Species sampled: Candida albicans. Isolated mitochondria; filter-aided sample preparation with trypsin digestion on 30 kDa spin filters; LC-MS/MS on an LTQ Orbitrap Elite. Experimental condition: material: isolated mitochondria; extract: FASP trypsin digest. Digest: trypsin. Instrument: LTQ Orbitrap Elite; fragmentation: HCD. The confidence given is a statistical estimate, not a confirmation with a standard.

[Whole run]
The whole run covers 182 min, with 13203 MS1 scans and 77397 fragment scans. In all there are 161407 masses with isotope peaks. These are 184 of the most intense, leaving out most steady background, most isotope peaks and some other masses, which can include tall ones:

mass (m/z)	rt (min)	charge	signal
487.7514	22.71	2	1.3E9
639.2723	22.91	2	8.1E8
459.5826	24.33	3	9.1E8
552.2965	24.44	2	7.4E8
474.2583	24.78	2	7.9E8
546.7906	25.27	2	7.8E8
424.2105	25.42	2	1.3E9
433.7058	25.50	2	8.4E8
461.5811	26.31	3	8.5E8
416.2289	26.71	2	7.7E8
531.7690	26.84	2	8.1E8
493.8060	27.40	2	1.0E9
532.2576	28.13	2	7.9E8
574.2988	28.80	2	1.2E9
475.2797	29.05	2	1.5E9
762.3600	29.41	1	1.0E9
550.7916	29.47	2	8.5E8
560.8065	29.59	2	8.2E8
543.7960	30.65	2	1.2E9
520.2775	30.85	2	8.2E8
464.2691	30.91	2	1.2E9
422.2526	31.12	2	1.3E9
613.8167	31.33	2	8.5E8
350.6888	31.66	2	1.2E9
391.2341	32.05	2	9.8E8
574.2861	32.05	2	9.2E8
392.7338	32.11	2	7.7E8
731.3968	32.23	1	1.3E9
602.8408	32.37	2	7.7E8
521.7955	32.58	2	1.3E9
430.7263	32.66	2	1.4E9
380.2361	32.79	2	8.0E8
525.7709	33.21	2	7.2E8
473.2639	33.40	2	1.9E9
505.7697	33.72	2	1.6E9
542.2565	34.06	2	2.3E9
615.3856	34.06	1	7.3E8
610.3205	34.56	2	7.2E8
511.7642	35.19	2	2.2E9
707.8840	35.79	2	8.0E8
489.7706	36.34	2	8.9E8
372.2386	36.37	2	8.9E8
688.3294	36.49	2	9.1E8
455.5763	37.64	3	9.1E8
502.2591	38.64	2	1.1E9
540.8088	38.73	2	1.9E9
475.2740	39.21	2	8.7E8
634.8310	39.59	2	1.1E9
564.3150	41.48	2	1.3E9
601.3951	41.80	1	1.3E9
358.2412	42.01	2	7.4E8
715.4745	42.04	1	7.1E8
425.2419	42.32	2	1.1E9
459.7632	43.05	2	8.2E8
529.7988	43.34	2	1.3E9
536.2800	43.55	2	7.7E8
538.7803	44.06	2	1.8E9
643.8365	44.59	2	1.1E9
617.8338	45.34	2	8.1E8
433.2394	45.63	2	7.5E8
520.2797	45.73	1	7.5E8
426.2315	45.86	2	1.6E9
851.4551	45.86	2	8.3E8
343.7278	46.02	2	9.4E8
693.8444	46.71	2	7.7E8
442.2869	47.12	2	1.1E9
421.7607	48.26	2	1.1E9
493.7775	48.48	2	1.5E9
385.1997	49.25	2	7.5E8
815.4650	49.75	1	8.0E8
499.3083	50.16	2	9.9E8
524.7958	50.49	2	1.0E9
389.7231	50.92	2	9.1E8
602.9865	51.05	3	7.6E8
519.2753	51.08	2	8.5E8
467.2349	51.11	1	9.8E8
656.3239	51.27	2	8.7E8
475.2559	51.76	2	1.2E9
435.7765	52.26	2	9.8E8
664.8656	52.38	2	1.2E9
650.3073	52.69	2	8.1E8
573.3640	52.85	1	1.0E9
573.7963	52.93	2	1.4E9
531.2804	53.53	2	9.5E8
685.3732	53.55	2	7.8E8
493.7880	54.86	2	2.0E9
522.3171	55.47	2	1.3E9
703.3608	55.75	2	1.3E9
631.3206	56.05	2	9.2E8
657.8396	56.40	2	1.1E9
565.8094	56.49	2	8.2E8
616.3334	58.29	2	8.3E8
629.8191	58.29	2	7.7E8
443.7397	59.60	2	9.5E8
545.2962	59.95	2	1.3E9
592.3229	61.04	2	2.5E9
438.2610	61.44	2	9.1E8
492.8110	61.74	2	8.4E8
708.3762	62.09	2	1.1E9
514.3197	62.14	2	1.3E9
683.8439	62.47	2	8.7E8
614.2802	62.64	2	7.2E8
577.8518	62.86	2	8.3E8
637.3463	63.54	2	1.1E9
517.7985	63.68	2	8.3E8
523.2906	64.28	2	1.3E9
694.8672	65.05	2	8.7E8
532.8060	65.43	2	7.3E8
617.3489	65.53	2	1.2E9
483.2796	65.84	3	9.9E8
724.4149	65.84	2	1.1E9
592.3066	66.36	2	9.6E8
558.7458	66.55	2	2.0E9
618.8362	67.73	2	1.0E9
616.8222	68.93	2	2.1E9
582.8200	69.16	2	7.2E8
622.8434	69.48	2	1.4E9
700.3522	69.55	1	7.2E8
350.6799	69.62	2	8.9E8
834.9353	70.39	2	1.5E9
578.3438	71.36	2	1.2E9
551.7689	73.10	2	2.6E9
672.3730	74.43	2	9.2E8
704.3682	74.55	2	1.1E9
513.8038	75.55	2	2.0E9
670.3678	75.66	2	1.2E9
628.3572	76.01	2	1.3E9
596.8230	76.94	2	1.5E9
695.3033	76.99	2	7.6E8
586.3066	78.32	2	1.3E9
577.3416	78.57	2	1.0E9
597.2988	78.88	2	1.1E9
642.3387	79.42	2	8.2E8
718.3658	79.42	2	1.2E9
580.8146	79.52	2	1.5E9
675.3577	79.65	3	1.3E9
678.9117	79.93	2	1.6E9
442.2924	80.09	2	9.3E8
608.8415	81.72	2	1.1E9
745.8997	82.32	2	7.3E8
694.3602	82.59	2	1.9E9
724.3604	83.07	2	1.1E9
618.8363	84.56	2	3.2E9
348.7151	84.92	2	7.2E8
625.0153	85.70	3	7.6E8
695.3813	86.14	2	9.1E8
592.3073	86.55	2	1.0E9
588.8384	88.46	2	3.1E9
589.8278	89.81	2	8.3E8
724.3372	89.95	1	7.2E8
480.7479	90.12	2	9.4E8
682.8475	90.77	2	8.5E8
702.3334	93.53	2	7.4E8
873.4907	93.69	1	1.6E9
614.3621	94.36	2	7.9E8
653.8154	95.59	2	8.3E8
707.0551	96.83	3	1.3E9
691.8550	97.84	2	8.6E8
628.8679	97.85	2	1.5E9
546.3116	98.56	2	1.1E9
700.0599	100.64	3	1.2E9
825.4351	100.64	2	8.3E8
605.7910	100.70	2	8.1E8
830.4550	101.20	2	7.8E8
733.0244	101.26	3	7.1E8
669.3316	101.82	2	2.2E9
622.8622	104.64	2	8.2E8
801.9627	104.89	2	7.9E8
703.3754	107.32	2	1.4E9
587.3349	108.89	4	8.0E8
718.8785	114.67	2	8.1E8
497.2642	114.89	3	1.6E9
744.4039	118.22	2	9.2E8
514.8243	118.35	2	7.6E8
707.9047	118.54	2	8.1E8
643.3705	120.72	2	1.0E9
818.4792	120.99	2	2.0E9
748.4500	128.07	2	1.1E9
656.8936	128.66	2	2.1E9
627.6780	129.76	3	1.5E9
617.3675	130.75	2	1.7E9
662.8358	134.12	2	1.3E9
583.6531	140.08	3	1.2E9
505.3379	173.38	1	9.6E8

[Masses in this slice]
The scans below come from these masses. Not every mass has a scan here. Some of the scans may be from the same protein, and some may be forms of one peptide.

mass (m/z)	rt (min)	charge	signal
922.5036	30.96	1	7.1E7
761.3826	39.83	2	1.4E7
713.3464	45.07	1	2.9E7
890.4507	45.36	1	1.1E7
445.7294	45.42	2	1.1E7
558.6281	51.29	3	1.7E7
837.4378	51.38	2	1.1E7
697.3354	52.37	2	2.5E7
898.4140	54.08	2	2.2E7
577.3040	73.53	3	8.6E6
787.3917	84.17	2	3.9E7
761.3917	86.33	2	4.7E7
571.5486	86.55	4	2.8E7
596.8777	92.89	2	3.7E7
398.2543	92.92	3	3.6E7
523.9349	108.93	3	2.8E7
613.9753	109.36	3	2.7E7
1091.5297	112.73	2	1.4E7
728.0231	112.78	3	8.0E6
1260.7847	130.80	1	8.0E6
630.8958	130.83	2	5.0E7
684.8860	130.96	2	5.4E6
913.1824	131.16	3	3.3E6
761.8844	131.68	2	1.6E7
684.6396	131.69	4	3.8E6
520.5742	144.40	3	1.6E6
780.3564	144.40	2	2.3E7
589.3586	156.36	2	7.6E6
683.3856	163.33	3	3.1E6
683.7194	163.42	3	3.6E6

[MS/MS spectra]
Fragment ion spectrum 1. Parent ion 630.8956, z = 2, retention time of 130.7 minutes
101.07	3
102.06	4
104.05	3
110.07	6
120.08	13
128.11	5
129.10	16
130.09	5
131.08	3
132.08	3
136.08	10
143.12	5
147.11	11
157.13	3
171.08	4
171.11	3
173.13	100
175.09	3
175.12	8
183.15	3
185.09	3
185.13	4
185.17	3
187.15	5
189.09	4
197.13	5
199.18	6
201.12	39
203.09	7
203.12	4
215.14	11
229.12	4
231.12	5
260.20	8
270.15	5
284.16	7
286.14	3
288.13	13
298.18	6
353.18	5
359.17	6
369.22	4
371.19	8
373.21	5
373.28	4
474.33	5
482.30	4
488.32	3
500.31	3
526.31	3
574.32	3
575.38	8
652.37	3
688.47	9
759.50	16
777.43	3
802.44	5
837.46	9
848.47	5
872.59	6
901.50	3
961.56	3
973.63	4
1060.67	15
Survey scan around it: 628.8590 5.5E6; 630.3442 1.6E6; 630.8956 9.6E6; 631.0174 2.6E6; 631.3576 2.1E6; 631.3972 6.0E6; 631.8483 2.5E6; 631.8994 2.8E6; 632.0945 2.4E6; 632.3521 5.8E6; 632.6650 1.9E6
Proposed peptide: SISTLAITTLLK [99%]
From: Coatomer subunit gamma (SEC21, A0A1D8PDE3)
Assignments: 129.10 y1-H2O, 130.09 y1-NH3, 147.11 y1, 157.13 int LA-CO, 171.08 int ST-H2O, 173.13 a2, 185.13 int LA, 187.15 int TL-CO, 189.09 int ST, 197.13 int TL-H2O, 201.12 b2, 215.14 int TL, 260.20 y2, 270.15 b3-H2O, 371.19 b4-H2O, 373.21 int STLA, 373.28 y3, 474.33 y4, 575.38 y5, 688.47 y6, 759.50 y7, 872.59 y8, 973.63 y9, 1060.67 y10

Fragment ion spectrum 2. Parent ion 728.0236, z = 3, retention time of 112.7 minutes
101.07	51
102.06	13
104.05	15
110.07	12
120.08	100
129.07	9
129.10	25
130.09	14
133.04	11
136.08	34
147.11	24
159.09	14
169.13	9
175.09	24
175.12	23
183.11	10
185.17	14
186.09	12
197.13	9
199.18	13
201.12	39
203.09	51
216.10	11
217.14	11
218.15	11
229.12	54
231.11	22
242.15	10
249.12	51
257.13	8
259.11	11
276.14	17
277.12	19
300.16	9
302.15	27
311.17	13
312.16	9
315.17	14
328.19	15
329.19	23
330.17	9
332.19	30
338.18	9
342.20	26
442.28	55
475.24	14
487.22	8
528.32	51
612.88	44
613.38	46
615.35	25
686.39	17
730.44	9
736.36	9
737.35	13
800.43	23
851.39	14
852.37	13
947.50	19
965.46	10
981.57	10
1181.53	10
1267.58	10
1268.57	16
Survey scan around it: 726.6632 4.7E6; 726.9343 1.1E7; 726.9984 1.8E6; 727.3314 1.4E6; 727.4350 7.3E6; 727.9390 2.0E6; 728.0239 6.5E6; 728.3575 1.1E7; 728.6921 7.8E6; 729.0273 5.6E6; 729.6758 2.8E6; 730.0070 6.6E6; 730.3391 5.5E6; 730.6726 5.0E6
Proposed peptide: MAVFQEC[+57.0215]LQQFNASPVNAK [99%]
From: Coatomer subunit gamma (SEC21, A0A1D8PDE3)
Assignments: 101.07 Q immonium, 102.06 E immonium, 104.05 M immonium, 120.08 F immonium, 129.10 y1-H2O, 130.09 y1-NH3, 133.04 C(cam) immonium, 147.11 y1, 175.09 a2, 201.12 y2-NH3, 203.09 b2, 218.15 y2, 302.15 b3, 311.17 int PVN, 315.17 y3-NH3, 332.19 y3, 528.32 y5, 615.35 y6, 686.39 y7, 800.43 y8, 947.50 y9

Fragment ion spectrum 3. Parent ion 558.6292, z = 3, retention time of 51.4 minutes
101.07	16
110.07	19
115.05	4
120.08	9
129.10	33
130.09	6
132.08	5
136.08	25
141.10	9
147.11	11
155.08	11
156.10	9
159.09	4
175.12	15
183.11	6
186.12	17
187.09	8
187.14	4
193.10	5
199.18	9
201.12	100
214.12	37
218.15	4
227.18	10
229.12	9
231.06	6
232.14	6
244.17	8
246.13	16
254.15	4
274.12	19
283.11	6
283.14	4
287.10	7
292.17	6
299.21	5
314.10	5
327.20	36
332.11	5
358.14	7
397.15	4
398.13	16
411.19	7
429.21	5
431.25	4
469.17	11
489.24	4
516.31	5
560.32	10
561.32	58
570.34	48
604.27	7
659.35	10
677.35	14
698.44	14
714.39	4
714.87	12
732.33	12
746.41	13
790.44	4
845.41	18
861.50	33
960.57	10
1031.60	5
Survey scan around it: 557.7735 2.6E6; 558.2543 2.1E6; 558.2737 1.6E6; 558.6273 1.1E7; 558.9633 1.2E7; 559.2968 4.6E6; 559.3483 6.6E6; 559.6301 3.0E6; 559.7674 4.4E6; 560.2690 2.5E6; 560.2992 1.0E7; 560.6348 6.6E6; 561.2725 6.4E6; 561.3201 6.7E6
Proposed peptide: DIQGNDAVYKPNAIR [99%]
From: Coatomer subunit gamma (SEC21, A0A1D8PDE3)
Assignments: 101.07 Q immonium, 136.08 Y immonium, 175.12 y1, 201.12 a2, 229.12 b2, 283.14 int PNA, 287.10 int GND, 358.14 int GNDA, 431.25 y7^2, 516.31 y9^2, 570.34 y5, 659.35 y12^2, 698.44 y6, 714.87 y13-NH3^2, 861.50 y7, 960.57 y8, 1031.60 y9

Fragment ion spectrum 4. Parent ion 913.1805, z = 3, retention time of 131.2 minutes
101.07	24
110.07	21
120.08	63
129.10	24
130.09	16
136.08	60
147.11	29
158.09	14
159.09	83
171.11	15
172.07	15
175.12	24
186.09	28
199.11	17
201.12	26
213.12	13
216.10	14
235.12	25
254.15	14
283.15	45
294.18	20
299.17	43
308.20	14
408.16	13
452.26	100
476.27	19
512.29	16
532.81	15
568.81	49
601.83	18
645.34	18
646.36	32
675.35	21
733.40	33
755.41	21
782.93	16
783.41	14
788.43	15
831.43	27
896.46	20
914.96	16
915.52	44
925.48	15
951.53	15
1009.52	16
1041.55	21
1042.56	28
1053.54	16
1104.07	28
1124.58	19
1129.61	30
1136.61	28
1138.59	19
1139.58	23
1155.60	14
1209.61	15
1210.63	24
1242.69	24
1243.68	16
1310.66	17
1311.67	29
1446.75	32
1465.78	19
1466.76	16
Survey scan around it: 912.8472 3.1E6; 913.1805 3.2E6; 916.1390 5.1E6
Proposed peptide: NAIVDKNPVISSAALISSYNLLPHAK at M+2 [90%]
From: Coatomer subunit gamma (SEC21, A0A1D8PDE3)
Assignments: 110.07 H immonium, 129.10 y1-H2O, 130.09 y1-NH3, 136.08 Y immonium, 147.11 y1, 158.09 a2, 186.09 b2, 201.12 y2-NH3, 299.17 b3, 452.26 y4, 476.27 b9^2, 532.81 b10^2, 646.36 b13-H2O^2, 755.41 b7, 951.53 b9, 1129.61 y10, 1242.69 y11

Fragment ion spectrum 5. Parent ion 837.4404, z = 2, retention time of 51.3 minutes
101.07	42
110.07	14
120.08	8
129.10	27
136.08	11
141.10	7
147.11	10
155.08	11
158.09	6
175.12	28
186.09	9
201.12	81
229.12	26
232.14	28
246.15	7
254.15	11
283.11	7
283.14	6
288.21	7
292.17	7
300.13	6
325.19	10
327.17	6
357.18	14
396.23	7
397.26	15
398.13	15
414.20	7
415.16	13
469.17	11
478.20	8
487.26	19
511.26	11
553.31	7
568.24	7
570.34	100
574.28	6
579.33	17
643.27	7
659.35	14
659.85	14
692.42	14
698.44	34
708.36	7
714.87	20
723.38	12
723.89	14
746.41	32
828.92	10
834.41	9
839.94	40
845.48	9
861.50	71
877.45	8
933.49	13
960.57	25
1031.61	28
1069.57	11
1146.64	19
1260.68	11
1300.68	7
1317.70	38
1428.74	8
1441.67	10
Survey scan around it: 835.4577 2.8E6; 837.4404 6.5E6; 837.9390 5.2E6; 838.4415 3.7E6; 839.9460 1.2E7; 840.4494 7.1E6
Same neutral mass as scan 3, at another charge and at about the same time. The peaks in common include scan 3's b2, y1, y5, y6, y7, y8, y9 and y12^2.
Proposed peptide: DIQGNDAVYKPNAIR [99%]
From: Coatomer subunit gamma (SEC21, A0A1D8PDE3)
Assignments: 101.07 Q immonium, 136.08 Y immonium, 158.09 y1-NH3, 175.12 y1, 186.09 int QG, 201.12 a2, 229.12 b2, 283.14 int PNA, 288.21 y2, 292.17 int YK, 300.13 int QGN, 357.18 b3, 414.20 b4, 415.16 int QGND, 553.31 y5-NH3, 570.34 y5, 643.27 b6, 659.35 y12^2, 659.85 y12^2 M+1, 698.44 y6, 714.87 y13-NH3^2, 723.38 y13^2, 723.89 y13^2 M+1, 828.92 precursor-NH3^2, 861.50 y7, 960.57 y8, 1031.61 y9, 1146.64 y10, 1260.68 y11, 1300.68 y12-NH3, 1317.70 y12, 1428.74 y13-NH3

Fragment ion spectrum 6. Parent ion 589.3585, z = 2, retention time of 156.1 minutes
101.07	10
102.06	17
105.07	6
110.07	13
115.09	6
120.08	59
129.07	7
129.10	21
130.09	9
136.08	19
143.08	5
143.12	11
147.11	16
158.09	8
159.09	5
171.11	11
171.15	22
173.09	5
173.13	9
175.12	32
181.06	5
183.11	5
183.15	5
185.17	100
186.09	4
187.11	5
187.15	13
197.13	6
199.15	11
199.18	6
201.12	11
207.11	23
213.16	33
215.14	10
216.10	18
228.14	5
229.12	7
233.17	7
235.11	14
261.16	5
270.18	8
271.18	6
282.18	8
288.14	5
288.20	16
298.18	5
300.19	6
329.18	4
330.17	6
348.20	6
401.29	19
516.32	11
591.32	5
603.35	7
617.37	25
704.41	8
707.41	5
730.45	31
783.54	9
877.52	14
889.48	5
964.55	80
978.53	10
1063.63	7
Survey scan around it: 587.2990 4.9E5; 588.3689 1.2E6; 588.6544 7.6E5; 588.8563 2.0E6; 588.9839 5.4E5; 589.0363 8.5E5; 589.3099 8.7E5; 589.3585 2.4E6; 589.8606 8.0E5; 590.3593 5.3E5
Proposed peptide: LVSFLTDLLR at M+1 [99%]
From: Coatomer subunit gamma (SEC21, A0A1D8PDE3)
Assignments: 120.08 F immonium, 158.09 y1-NH3, 175.12 y1, 185.17 a2, 187.11 int VS, 187.15 int LT-CO, 197.13 int LT-H2O, 201.12 int DL-CO, 207.11 int SF-CO, 213.16 b2, 215.14 int LT, 229.12 int DL, 233.17 int FL-CO, 235.11 int SF, 261.16 int FL, 271.18 y2-NH3, 282.18 b3-H2O, 288.20 y2, 300.19 b3, 330.17 int LTD, 348.20 int SFL, 401.29 y3, 516.32 y4, 617.37 y5, 730.45 y6, 877.52 y7, 964.55 y8, 1063.63 y9

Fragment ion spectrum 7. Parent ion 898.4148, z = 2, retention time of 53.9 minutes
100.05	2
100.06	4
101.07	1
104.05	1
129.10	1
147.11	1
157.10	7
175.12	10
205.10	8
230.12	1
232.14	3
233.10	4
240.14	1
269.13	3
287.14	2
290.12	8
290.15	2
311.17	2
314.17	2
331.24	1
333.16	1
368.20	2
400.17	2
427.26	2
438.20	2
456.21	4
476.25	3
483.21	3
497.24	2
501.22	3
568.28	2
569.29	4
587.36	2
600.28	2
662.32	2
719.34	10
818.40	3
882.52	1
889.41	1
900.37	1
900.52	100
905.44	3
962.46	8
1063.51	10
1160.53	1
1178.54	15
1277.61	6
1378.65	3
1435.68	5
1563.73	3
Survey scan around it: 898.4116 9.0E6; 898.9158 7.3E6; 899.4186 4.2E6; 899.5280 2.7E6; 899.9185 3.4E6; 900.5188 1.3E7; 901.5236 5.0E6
Proposed peptide: TMGAGTVDTGSVGGESVDR [99%]
From: Coatomer subunit gamma (SEC21, A0A1D8PDE3)
Assignments: 104.05 M immonium, 129.10 int VG-CO, 157.10 int VG, 175.12 y1, 205.10 a2, 230.12 int AGT, 233.10 b2, 287.14 int GAGT, 290.12 b3, 290.15 y2, 400.17 b5-H2O, 476.25 y4, 501.22 b6-H2O, 600.28 b7-H2O, 662.32 y6, 719.34 y7, 818.40 y8, 889.41 precursor-H2O^2, 905.44 y9, 962.46 y10, 1063.51 y11, 1160.53 y12-H2O, 1178.54 y12, 1277.61 y13, 1378.65 y14, 1435.68 y15, 1563.73 y17

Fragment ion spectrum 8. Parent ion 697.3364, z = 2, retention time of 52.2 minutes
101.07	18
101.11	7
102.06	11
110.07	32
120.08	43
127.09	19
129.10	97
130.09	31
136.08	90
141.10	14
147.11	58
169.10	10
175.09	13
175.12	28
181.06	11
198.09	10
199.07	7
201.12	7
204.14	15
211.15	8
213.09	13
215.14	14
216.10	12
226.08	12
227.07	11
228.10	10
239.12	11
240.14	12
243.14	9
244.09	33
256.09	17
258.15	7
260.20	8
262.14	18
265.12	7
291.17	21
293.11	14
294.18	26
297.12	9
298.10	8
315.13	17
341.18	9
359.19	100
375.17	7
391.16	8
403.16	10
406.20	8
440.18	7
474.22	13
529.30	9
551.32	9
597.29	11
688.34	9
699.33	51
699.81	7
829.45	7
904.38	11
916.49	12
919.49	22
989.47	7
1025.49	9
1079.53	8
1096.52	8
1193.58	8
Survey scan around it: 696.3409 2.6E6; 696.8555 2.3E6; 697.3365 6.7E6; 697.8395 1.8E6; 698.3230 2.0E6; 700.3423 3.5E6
Proposed peptide: QDAYSSNVGIPDK [99%]
From: Coatomer subunit gamma (SEC21, A0A1D8PDE3)
Assignments: 101.07 a1, 101.11 K immonium, 129.10 y1-H2O, 130.09 y1-NH3, 136.08 Y immonium, 147.11 y1, 211.15 int IP, 213.09 int PD, 216.10 a2, 226.08 b2-H2O, 227.07 b2-NH3, 244.09 b2, 262.14 y2, 297.12 b3-H2O, 298.10 b3-NH3, 315.13 b3, 341.18 y3-H2O, 359.19 y3, 529.30 y5, 688.34 precursor-H2O^2, 829.45 y8, 904.38 b9-H2O, 916.49 y9
Further peaks fit a co-eluting peptide: KETDPDGVFLSGK, charge 2, m/z 696.86; its peaks: 204.14 y2, 258.15 b2, 291.17 y3, 474.22 b4, 551.32 y5, 919.49 y9, 989.47 b9

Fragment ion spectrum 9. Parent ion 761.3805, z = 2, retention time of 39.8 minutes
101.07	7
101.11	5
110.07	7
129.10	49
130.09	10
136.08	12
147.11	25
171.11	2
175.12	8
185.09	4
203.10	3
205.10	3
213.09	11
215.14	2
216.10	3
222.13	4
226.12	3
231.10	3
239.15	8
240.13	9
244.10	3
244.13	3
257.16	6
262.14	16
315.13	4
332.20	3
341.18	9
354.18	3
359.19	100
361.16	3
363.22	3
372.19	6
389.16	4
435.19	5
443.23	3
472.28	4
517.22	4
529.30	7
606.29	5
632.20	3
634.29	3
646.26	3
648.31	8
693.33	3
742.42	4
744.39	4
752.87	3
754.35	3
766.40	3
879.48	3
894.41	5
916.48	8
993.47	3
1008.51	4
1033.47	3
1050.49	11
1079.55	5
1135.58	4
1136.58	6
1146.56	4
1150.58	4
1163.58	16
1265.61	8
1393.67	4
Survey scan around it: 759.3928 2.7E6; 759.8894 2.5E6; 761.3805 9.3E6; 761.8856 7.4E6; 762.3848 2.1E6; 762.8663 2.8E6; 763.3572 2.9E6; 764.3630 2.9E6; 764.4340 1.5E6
Compared with scan 8, this peptide measures about 128.09 Da heavier. The peaks in common include that scan's y1, y2, y3, y5 and y9. Moved by the same mass: scan 8's b2 to 372.19 (b3 here), b3 to 443.23 (b4 here).
Proposed peptide: KQDAYSSNVGIPDK [90%]
From: Coatomer subunit gamma (SEC21, A0A1D8PDE3)
Assignments: 101.07 Q immonium, 101.11 a1, 129.10 y1-H2O, 130.09 y1-NH3, 136.08 Y immonium, 147.11 y1, 171.11 int GI, 185.09 int PD-CO, 213.09 int PD, 216.10 int QD-CO, 239.15 b2-H2O, 240.13 b2-NH3, 244.10 int QD, 244.13 y2-H2O, 257.16 b2, 262.14 y2, 315.13 int QDA, 341.18 y3-H2O, 354.18 b3-H2O, 359.19 y3, 372.19 b3, 443.23 b4, 472.28 y4, 529.30 y5, 606.29 b5, 693.33 b6, 742.42 y7, 752.87 precursor-NH3^2, 894.41 b8, 916.48 y9, 993.47 b9, 1033.47 b10-NH3, 1050.49 b10, 1079.55 y10, 1135.58 a11, 1136.58 a11 M+1, 1146.56 b11-NH3, 1150.58 y11, 1163.58 b11, 1265.61 y12, 1393.67 y13

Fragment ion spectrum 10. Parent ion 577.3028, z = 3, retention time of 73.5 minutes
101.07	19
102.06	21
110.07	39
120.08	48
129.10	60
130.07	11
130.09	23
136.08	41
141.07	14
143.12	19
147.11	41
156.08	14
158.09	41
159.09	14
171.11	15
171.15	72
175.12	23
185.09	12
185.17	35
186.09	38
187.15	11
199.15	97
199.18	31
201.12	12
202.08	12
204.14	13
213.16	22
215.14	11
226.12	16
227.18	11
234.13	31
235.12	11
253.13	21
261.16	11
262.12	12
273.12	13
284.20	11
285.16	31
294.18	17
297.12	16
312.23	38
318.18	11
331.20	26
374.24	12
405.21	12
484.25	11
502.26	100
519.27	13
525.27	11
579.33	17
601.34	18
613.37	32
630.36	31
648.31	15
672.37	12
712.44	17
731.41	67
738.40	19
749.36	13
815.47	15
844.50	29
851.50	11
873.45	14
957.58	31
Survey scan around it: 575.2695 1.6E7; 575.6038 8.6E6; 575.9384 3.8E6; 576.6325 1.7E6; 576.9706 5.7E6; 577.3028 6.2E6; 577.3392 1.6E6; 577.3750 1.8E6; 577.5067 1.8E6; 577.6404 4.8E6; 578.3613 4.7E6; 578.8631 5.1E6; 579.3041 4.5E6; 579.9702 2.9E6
Proposed peptide: NAVSGIASGVSNAVPSGNK at M+1 [90%]
From: Slk19p (KER1, Q5ADT0)
Assignments: 129.10 y1-H2O, 130.09 y1-NH3, 147.11 y1, 158.09 a2, 186.09 b2, 261.16 y2, 273.12 int SNA, 285.16 b3, 318.18 y3, 405.21 y4, 484.25 y5-H2O, 502.26 y5, 525.27 b6-NH3, 601.34 y6, 672.37 y7, 873.45 y9

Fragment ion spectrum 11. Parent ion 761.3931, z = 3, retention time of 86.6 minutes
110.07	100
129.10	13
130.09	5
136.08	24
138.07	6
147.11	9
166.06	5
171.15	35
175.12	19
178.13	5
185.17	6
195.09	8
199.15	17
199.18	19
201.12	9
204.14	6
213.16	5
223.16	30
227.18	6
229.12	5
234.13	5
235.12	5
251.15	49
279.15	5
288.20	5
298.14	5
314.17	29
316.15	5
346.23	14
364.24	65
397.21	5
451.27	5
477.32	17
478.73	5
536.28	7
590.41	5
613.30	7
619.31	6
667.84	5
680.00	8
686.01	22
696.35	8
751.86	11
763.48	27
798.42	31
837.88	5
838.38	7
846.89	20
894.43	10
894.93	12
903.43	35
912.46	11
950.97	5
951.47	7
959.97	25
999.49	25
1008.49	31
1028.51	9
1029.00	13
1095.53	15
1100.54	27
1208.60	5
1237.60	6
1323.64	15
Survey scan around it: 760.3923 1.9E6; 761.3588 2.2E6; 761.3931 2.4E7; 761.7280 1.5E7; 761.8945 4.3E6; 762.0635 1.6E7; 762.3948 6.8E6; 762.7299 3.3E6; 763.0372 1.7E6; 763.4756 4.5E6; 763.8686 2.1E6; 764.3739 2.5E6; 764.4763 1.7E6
Proposed peptide: ILHLLGDEGPHTSNPSYYIR [99%]
From: Coatomer subunit gamma (SEC21, A0A1D8PDE3)
Assignments: 110.07 H immonium, 136.08 Y immonium, 175.12 y1, 199.18 a2, 223.16 int LH-CO, 227.18 b2, 235.12 int PH, 251.15 int LH, 288.20 y2, 346.23 b3-H2O, 364.24 b3, 451.27 y3, 477.32 b4, 590.41 b5, 619.31 y10^2, 667.84 y11^2, 686.01 y18^3, 696.35 y12^2, 751.86 y13-H2O^2, 798.42 y6, 837.88 y15-H2O^2, 838.38 y15-NH3^2, 846.89 y15^2, 894.43 y16-H2O^2, 894.93 y16-NH3^2, 903.43 y16^2, 912.46 y7, 950.97 y17-H2O^2, 951.47 y17-NH3^2, 959.97 y17^2, 999.49 y8, 1028.51 y18^2, 1029.00 y18^2 M+1, 1100.54 y9, 1237.60 y10
Further peaks fit a co-eluting peptide: VVDLSPEEYTLEK, charge 2, m/z 761.39; its peaks: 147.11 y1, 199.15 b2, 314.17 b3, 1008.49 y8, 1095.53 y9, 1323.64 y11

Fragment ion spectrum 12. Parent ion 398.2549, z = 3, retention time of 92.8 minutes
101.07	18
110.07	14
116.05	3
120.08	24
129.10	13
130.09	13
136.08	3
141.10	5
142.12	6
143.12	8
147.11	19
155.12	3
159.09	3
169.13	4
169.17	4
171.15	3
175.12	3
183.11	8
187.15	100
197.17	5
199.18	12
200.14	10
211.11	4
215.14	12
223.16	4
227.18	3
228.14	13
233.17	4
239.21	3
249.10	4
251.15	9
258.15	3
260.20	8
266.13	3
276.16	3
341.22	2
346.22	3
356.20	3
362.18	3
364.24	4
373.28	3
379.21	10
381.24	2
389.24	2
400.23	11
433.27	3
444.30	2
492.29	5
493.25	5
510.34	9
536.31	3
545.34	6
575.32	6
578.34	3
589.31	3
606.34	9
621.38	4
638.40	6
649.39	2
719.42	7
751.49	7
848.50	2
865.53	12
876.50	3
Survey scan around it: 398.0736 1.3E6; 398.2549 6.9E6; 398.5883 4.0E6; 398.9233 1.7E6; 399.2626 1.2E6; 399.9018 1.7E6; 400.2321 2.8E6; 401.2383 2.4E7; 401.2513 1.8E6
Proposed peptide: TLINLQHLIK [99%]
From: Coatomer subunit gamma (SEC21, A0A1D8PDE3)
Assignments: 101.07 Q immonium, 110.07 H immonium, 129.10 y1-H2O, 130.09 y1-NH3, 147.11 y1, 187.15 y3^2, 199.18 int LI-CO, 200.14 int IN-CO, 215.14 b2, 223.16 int HL-CO, 227.18 int LI, 228.14 int IN, 251.15 int HL, 260.20 y2, 266.13 int QH, 341.22 int LIN, 356.20 int NLQ, 364.24 int HLI, 373.28 y3, 379.21 int LQH, 433.27 y7^2, 492.29 int LQHL, 510.34 y4, 621.38 y5-NH3, 638.40 y5, 751.49 y6, 848.50 y7-NH3, 865.53 y7

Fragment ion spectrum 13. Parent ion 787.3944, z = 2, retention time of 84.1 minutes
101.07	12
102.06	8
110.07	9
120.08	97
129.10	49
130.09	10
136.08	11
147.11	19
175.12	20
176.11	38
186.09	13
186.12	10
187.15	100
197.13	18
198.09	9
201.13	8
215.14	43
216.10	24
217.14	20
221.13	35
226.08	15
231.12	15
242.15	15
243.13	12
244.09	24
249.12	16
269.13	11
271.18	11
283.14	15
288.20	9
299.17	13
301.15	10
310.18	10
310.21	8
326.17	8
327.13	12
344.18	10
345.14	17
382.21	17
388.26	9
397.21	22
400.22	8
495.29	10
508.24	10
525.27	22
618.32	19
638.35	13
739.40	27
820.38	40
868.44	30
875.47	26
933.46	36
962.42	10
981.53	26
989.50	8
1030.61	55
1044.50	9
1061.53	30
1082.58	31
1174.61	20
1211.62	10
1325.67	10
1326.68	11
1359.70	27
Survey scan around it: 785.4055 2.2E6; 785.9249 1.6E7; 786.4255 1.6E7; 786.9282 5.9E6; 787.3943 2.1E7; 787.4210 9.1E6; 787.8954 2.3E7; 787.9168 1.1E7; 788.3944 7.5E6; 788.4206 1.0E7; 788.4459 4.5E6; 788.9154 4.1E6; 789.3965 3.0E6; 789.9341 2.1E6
Proposed peptide: FTNETLETIQSYK [99%]
From: Coatomer subunit gamma (SEC21, A0A1D8PDE3)
Assignments: 101.07 Q immonium, 102.06 E immonium, 120.08 F immonium, 129.10 y1-H2O, 130.09 y1-NH3, 136.08 Y immonium, 147.11 y1, 221.13 a2, 231.12 b2-H2O, 249.12 b2, 310.18 y2, 326.17 int ETL-H2O, 327.13 int TNE-H2O, 344.18 int ETL, 345.14 int TNE, 397.21 y3, 508.24 y4-NH3, 525.27 y4, 638.35 y5, 739.40 y6, 868.44 y7, 981.53 y8, 1082.58 y9, 1211.62 y10, 1325.67 y11, 1326.68 y11 M+1
Further peaks fit a co-eluting peptide: TIGGALQISDNSELR, charge 2, m/z 787.42; its peaks: 175.12 y1, 215.14 b2, 288.20 y2, 400.22 b5, 618.32 y5, 933.46 y8, 1061.53 y9, 1174.61 y10, 1359.70 y13

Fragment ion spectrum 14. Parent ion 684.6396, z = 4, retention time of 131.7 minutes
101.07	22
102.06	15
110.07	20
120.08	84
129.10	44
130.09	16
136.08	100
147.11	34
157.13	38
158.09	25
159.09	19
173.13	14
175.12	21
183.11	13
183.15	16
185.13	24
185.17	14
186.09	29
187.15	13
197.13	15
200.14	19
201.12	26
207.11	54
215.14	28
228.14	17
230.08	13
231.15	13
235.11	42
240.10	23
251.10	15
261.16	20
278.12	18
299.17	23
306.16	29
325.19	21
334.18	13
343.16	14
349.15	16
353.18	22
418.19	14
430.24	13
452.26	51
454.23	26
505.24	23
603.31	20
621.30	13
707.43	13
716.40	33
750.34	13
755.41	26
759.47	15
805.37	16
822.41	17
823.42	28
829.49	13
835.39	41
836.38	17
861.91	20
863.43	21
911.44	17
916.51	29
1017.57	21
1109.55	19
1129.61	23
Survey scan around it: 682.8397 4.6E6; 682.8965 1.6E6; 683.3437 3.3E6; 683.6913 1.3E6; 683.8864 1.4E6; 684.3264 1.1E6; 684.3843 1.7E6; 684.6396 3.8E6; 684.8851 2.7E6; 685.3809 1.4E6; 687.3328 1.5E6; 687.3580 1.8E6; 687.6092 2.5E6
Proposed peptide: NAIVDKNPVISSAALISSYNLLPHAK [60%]
From: Coatomer subunit gamma (SEC21, A0A1D8PDE3), if the peptide is right
Assignments: 110.07 H immonium, 129.10 y1-H2O, 130.09 y1-NH3, 136.08 Y immonium, 147.11 y1, 158.09 a2, 186.09 b2, 200.14 y2-H2O, 201.12 y2-NH3, 299.17 b3, 452.26 y4, 755.41 b7, 1129.61 y10

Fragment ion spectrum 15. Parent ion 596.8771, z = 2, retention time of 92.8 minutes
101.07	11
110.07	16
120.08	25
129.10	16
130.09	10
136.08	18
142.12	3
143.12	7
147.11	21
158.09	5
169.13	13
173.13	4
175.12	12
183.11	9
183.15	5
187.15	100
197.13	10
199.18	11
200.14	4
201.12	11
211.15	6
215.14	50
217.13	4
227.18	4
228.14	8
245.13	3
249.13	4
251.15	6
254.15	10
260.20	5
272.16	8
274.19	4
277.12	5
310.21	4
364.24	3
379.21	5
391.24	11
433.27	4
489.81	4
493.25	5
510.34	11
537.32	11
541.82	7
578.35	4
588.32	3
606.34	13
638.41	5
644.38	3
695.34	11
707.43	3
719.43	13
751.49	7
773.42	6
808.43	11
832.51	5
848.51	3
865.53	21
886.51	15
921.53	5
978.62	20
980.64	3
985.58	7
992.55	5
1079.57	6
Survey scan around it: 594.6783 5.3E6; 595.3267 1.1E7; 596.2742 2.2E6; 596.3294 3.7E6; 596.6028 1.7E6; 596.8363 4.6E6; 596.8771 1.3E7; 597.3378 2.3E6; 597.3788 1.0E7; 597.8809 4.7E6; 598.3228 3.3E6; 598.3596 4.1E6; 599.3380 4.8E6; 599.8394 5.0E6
Same neutral mass as scan 12, at another charge and at about the same time. The peaks in common include scan 12's b2, y1, y2, y4, y6, y7 and y7^2.
Proposed peptide: TLINLQHLIK [99%]
From: Coatomer subunit gamma (SEC21, A0A1D8PDE3)
Assignments: 101.07 Q immonium, 110.07 H immonium, 129.10 y1-H2O, 130.09 y1-NH3, 147.11 y1, 187.15 a2, 197.13 b2-H2O, 199.18 int LI-CO, 200.14 int IN-CO, 215.14 b2, 227.18 int LI, 228.14 int IN, 251.15 int HL, 260.20 y2, 310.21 b3-H2O, 364.24 int HLI, 379.21 int LQH, 433.27 y7^2, 489.81 y8^2, 493.25 int NLQH, 510.34 y4, 751.49 y6, 848.51 y7-NH3, 865.53 y7, 978.62 y8
Further peaks fit a co-eluting peptide: ISALIYEEVR, charge 2, m/z 596.84; its peaks: 175.12 y1, 201.12 b2, 272.16 b3, 274.19 y2, 695.34 y5, 808.43 y6, 992.55 y8, 1079.57 y9

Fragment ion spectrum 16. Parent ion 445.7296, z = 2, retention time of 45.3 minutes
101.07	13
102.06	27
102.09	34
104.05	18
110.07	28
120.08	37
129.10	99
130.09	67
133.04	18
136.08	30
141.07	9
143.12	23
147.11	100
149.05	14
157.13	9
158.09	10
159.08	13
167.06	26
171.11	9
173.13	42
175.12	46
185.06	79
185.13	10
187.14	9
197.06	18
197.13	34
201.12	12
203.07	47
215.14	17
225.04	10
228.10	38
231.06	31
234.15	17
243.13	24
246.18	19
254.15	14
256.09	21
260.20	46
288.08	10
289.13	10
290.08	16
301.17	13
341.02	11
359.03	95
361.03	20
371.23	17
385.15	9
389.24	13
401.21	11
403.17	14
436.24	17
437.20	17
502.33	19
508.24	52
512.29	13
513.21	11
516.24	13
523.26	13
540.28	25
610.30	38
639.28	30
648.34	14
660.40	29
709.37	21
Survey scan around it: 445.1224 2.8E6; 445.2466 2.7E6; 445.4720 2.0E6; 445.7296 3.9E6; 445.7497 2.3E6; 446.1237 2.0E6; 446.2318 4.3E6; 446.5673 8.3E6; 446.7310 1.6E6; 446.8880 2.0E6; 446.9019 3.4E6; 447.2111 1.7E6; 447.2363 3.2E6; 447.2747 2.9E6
Proposed peptide: DDGTLELK [99%]
From: Coatomer subunit gamma (SEC21, A0A1D8PDE3)
Assignments: 102.06 E immonium, 129.10 y1-H2O, 130.09 y1-NH3, 147.11 y1, 203.07 a2, 231.06 b2, 260.20 y2, 288.08 b3, 371.23 y3-H2O, 389.24 y3, 401.21 int GTLE, 502.33 y4, 660.40 y6

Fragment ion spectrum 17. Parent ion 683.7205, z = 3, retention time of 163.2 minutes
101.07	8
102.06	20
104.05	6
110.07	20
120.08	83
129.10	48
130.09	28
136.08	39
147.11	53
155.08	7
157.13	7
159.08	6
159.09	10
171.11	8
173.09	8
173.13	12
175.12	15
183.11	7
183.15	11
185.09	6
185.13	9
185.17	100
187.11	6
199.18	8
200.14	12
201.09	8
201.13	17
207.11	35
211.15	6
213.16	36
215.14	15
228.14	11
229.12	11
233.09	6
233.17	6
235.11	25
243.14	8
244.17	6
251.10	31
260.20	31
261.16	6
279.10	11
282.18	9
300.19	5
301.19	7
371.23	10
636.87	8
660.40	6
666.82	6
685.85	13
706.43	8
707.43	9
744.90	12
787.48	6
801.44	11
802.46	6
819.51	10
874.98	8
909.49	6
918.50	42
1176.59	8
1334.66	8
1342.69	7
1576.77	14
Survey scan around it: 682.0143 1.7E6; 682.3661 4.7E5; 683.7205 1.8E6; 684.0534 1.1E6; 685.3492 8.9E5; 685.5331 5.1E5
Proposed peptide: LVSFLTDLLRDDGTLELK at M+1 [90%]
From: Coatomer subunit gamma (SEC21, A0A1D8PDE3)
Assignments: 102.06 E immonium, 120.08 F immonium, 129.10 y1-H2O, 130.09 y1-NH3, 147.11 y1, 159.08 int GT, 185.17 a2, 187.11 int VS, 201.13 int DL-CO, 207.11 int SF-CO, 213.16 b2, 215.14 int LT, 229.12 int DL, 233.17 int FL-CO, 235.11 int SF, 243.14 int LE, 260.20 y2, 261.16 int FL, 282.18 b3-H2O, 300.19 b3, 371.23 y3-H2O, 636.87 y11^2, 660.40 y6, 744.90 y13^2, 801.44 y14^2, 874.98 y15^2, 909.49 y16-H2O^2, 918.50 y16^2

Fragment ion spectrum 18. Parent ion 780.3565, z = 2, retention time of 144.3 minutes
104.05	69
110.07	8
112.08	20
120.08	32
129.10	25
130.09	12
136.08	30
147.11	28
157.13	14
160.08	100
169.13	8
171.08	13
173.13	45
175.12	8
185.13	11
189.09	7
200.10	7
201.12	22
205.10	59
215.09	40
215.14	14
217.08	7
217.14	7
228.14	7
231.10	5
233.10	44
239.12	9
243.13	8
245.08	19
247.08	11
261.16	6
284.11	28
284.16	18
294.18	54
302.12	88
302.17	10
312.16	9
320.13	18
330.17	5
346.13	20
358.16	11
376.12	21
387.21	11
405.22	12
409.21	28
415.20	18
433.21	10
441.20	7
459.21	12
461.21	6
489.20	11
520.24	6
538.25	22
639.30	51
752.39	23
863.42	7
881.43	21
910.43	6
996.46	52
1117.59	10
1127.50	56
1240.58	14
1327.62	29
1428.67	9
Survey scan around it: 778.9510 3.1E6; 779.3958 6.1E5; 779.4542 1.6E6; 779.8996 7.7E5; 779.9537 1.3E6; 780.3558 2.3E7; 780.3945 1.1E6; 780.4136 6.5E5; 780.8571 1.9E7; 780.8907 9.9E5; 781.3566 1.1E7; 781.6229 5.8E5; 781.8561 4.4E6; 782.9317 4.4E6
Proposed peptide: MTSLMDEITEDFK [99%]
From: Coatomer subunit gamma (SEC21, A0A1D8PDE3)
Assignments: 104.05 M immonium, 120.08 F immonium, 129.10 y1-H2O, 130.09 y1-NH3, 147.11 y1, 171.08 int TS-H2O, 173.13 int SL-CO, 189.09 int TS, 201.12 int SL, 205.10 a2, 215.09 b2-H2O, 215.14 int IT, 217.08 int DE-CO, 233.10 b2, 243.13 int EI, 245.08 int DE, 247.08 int MD, 294.18 y2, 302.12 b3-H2O, 320.13 b3, 346.13 int TED, 358.16 int DEI, 376.12 int MDE, 405.22 a4, 409.21 y3, 415.20 b4-H2O, 433.21 b4, 459.21 int DEIT, 489.20 int LMDE, 520.24 y4-H2O, 538.25 y4, 639.30 y5, 752.39 y6, 863.42 y7-H2O, 881.43 y7, 996.46 y8, 1127.50 y9, 1240.58 y10, 1327.62 y11, 1428.67 y12

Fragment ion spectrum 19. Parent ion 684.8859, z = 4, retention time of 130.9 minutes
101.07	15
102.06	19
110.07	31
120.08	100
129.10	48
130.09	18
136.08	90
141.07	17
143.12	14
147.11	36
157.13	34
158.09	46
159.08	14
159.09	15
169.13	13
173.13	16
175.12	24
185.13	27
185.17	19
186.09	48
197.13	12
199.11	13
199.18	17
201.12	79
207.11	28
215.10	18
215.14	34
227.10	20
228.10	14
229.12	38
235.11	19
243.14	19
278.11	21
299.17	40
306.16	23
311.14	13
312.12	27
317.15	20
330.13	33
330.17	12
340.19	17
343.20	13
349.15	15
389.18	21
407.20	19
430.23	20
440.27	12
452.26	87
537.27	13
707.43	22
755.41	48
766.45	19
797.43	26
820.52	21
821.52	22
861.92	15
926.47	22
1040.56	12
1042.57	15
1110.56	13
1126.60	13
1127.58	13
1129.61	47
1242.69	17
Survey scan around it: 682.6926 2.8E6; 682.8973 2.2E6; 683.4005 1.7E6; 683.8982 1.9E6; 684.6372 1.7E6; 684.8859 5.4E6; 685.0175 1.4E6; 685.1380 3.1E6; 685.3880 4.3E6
Proposed peptide: NAIVDKNPVISSAALISSYNLLPHAK at M+1 [90%]
From: Coatomer subunit gamma (SEC21, A0A1D8PDE3)
Assignments: 110.07 H immonium, 129.10 y1-H2O, 130.09 y1-NH3, 136.08 Y immonium, 147.11 y1, 158.09 a2, 186.09 b2, 201.12 y2-NH3, 299.17 b3, 317.15 int SSAA, 343.20 int VDK, 452.26 y4, 755.41 b7, 1042.57 y9, 1129.61 y10, 1242.69 y11

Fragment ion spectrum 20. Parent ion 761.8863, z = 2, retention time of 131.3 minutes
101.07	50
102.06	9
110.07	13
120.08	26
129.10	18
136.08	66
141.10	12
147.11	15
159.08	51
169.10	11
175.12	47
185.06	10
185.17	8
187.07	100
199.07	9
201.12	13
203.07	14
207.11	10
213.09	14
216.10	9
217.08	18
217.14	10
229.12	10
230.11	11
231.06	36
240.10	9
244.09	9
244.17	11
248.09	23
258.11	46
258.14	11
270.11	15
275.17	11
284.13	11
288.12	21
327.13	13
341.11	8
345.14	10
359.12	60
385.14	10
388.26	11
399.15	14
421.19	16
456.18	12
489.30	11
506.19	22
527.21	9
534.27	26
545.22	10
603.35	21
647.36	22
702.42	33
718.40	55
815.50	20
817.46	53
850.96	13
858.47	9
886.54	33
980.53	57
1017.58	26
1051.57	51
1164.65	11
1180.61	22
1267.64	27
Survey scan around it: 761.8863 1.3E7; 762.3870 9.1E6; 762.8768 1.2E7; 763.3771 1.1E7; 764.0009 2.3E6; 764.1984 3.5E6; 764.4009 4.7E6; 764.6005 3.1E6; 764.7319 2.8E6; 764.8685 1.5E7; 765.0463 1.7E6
Proposed peptide: DDQFMAIVNTLQK [99%]
From: Coatomer subunit gamma (SEC21, A0A1D8PDE3)
Assignments: 101.07 Q immonium, 120.08 F immonium, 129.10 y1-H2O, 147.11 y1, 203.07 a2, 231.06 b2, 258.14 y2-NH3, 275.17 y2, 341.11 b3-H2O, 359.12 b3, 388.26 y3, 489.30 y4, 506.19 b4, 603.35 y5, 702.42 y6, 815.50 y7, 886.54 y8, 1017.58 y9, 1164.65 y10
Further peaks fit a co-eluting peptide: DAASEAYVAILMDR, charge 2, m/z 762.88; its peaks: 175.12 y1, 187.07 b2, 258.11 b3, 345.14 b4, 421.19 y3, 534.27 y4, 545.22 b6, 647.36 y5, 718.40 y6, 817.46 y7, 980.53 y8, 1051.57 y9, 1180.61 y10, 1267.64 y11

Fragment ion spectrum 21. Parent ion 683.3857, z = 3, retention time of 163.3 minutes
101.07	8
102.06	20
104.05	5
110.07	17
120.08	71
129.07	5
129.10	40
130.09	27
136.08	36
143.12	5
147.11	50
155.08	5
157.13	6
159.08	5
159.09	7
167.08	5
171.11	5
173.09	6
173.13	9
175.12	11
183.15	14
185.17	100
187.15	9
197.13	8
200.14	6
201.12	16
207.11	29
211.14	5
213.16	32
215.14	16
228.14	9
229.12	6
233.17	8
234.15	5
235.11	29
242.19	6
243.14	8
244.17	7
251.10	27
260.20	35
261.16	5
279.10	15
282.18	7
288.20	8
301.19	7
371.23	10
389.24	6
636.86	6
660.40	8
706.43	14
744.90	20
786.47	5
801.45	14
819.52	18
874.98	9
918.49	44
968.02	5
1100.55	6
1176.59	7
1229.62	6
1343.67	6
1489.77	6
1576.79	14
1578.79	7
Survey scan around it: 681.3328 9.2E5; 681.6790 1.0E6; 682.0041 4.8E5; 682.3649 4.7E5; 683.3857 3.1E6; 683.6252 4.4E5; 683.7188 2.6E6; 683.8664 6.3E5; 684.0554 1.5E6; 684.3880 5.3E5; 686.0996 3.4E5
Relative to scan 16, the neutral mass is about 1157.69 Da heavier. Shared peaks include scan 16's y1, y2, y3 and y6.
Proposed peptide: LVSFLTDLLRDDGTLELK [99%]
From: Coatomer subunit gamma (SEC21, A0A1D8PDE3)
Assignments: 102.06 E immonium, 120.08 F immonium, 129.10 y1-H2O, 130.09 y1-NH3, 147.11 y1, 159.08 int GT, 185.17 a2, 187.15 int LT-CO, 197.13 int LT-H2O, 201.12 int DL-CO, 207.11 int SF-CO, 213.16 b2, 215.14 int LT, 229.12 int DL, 233.17 int FL-CO, 235.11 int SF, 242.19 y2-H2O, 243.14 int LE, 260.20 y2, 261.16 int FL, 282.18 b3-H2O, 371.23 y3-H2O, 389.24 y3, 636.86 y11^2, 660.40 y6, 744.90 y13^2, 801.45 y14^2, 874.98 y15^2, 918.49 y16^2, 968.02 y17^2

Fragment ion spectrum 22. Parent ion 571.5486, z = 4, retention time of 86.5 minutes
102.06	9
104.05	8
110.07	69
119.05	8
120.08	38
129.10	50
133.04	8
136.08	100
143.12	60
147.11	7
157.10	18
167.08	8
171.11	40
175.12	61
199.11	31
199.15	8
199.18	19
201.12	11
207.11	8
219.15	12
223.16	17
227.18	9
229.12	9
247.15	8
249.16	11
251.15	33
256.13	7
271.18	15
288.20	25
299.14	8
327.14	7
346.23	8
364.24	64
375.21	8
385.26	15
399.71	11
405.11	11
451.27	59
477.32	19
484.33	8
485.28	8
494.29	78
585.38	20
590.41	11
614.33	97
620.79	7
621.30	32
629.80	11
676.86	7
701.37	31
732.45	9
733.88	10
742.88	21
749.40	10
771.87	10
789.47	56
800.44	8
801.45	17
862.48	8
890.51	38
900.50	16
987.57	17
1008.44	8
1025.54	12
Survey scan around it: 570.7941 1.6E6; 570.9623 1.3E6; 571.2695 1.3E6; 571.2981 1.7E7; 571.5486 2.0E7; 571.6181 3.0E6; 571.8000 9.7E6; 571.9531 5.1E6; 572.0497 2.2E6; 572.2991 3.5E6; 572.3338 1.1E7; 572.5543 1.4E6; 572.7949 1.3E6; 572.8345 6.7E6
Proposed peptide: ILHLLGDEGPHTSNPSYYIR at M+1 [99%]
From: Coatomer subunit gamma (SEC21, A0A1D8PDE3)
Assignments: 102.06 E immonium, 110.07 H immonium, 136.08 Y immonium, 143.12 int LG-CO, 171.11 int LG, 175.12 y1, 199.18 a2, 223.16 int LH-CO, 227.18 b2, 251.15 int LH, 271.18 y2-NH3, 288.20 y2, 299.14 int YY-CO, 327.14 int YY, 346.23 b3-H2O, 364.24 b3, 399.71 y6^2, 451.27 y3, 477.32 b4, 590.41 b5, 614.33 y4, 676.86 b13-H2O^2, 701.37 y5, 733.88 b14-H2O^2, 742.88 b14^2

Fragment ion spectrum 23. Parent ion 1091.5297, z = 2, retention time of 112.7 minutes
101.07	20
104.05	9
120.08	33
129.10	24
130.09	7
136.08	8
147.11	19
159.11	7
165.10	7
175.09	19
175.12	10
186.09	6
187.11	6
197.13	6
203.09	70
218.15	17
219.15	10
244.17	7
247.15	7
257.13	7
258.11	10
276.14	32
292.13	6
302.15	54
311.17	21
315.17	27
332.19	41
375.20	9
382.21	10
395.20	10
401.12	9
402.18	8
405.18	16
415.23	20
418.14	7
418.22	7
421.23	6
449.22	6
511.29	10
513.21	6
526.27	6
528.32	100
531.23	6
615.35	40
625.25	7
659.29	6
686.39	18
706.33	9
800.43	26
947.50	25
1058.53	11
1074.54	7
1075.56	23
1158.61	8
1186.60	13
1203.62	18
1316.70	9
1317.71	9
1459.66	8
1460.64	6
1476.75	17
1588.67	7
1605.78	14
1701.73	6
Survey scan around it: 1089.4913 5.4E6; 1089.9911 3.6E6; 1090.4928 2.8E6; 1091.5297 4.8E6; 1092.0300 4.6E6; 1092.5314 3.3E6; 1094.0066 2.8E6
Same neutral mass as scan 2, at another charge and at about the same time. The peaks in common include that scan's y1, y2, y3, y5, y6, y7, y8 and y9.
Proposed peptide: MAVFQEC[+57.0215]LQQFNASPVNAK [99%]
From: Coatomer subunit gamma (SEC21, A0A1D8PDE3)
Assignments: 101.07 Q immonium, 104.05 M immonium, 120.08 F immonium, 129.10 y1-H2O, 130.09 y1-NH3, 147.11 y1, 175.09 a2, 186.09 int NA, 197.13 int PV, 203.09 b2, 218.15 y2, 219.15 int VF-CO, 247.15 int VF, 258.11 int QE, 276.14 int FQ, 302.15 b3, 311.17 int PVN, 315.17 y3-NH3, 332.19 y3, 375.20 int VFQ, 382.21 int PVNA, 402.18 int C[+57.0215]LQ, 405.18 int FQE, 418.14 int QEC[+57.0215], 421.23 a4, 449.22 b4, 511.29 y5-NH3, 528.32 y5, 531.23 int QEC[+57.0215]L, 615.35 y6, 686.39 y7, 706.33 b6, 800.43 y8, 947.50 y9, 1058.53 y10-NH3, 1075.56 y10, 1186.60 y11-NH3, 1203.62 y11, 1316.70 y12, 1317.71 y12 M+1, 1476.75 y13, 1605.78 y14

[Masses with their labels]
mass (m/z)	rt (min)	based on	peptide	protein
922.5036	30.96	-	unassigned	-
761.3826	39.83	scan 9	KQDAYSSNVGIPDK	SEC21
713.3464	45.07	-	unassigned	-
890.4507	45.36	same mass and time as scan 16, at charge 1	DDGTLELK	SEC21
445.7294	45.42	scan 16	DDGTLELK	SEC21
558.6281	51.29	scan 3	DIQGNDAVYKPNAIR	SEC21
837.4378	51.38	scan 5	DIQGNDAVYKPNAIR	SEC21
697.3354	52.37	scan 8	QDAYSSNVGIPDK	SEC21
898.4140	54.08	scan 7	TMGAGTVDTGSVGGESVDR	SEC21
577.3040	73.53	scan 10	NAVSGIASGVSNAVPSGNK at M+1	KER1
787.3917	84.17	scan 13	FTNETLETIQSYK	SEC21
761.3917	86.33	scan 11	ILHLLGDEGPHTSNPSYYIR	SEC21
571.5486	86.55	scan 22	ILHLLGDEGPHTSNPSYYIR at M+1	SEC21
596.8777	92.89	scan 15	TLINLQHLIK	SEC21
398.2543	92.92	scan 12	TLINLQHLIK	SEC21
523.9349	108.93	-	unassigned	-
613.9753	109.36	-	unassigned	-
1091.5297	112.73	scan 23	MAVFQEC[+57.0215]LQQFNASPVNAK	SEC21
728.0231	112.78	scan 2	MAVFQEC[+57.0215]LQQFNASPVNAK	SEC21
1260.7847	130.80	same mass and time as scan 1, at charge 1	SISTLAITTLLK	SEC21
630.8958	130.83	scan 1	SISTLAITTLLK	SEC21
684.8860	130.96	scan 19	NAIVDKNPVISSAALISSYNLLPHAK at M+1	SEC21
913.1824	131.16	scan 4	NAIVDKNPVISSAALISSYNLLPHAK at M+2	SEC21
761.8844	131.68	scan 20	DDQFMAIVNTLQK	SEC21
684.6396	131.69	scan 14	NAIVDKNPVISSAALISSYNLLPHAK (uncertain)	SEC21, if the peptide is right
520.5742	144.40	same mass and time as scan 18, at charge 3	MTSLMDEITEDFK	SEC21
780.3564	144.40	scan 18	MTSLMDEITEDFK	SEC21
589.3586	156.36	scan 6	LVSFLTDLLR at M+1	SEC21
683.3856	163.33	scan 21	LVSFLTDLLRDDGTLELK	SEC21
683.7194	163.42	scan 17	LVSFLTDLLRDDGTLELK at M+1	SEC21

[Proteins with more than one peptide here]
- Scans 1, 2, 3, 4, 5, 6, 7, 8, 9, 11, 12, 13, 15, 16, 17, 18, 19, 20, 21, 22 and 23: 15 peptides of Coatomer subunit gamma (SEC21, A0A1D8PDE3). These scans cover residues 8-40, 110-124, 144-169, 175-187, 295-317, 362-392, 397-409, 430-447 and 490-509 of its 936 residues. Scan 14 may belong here too.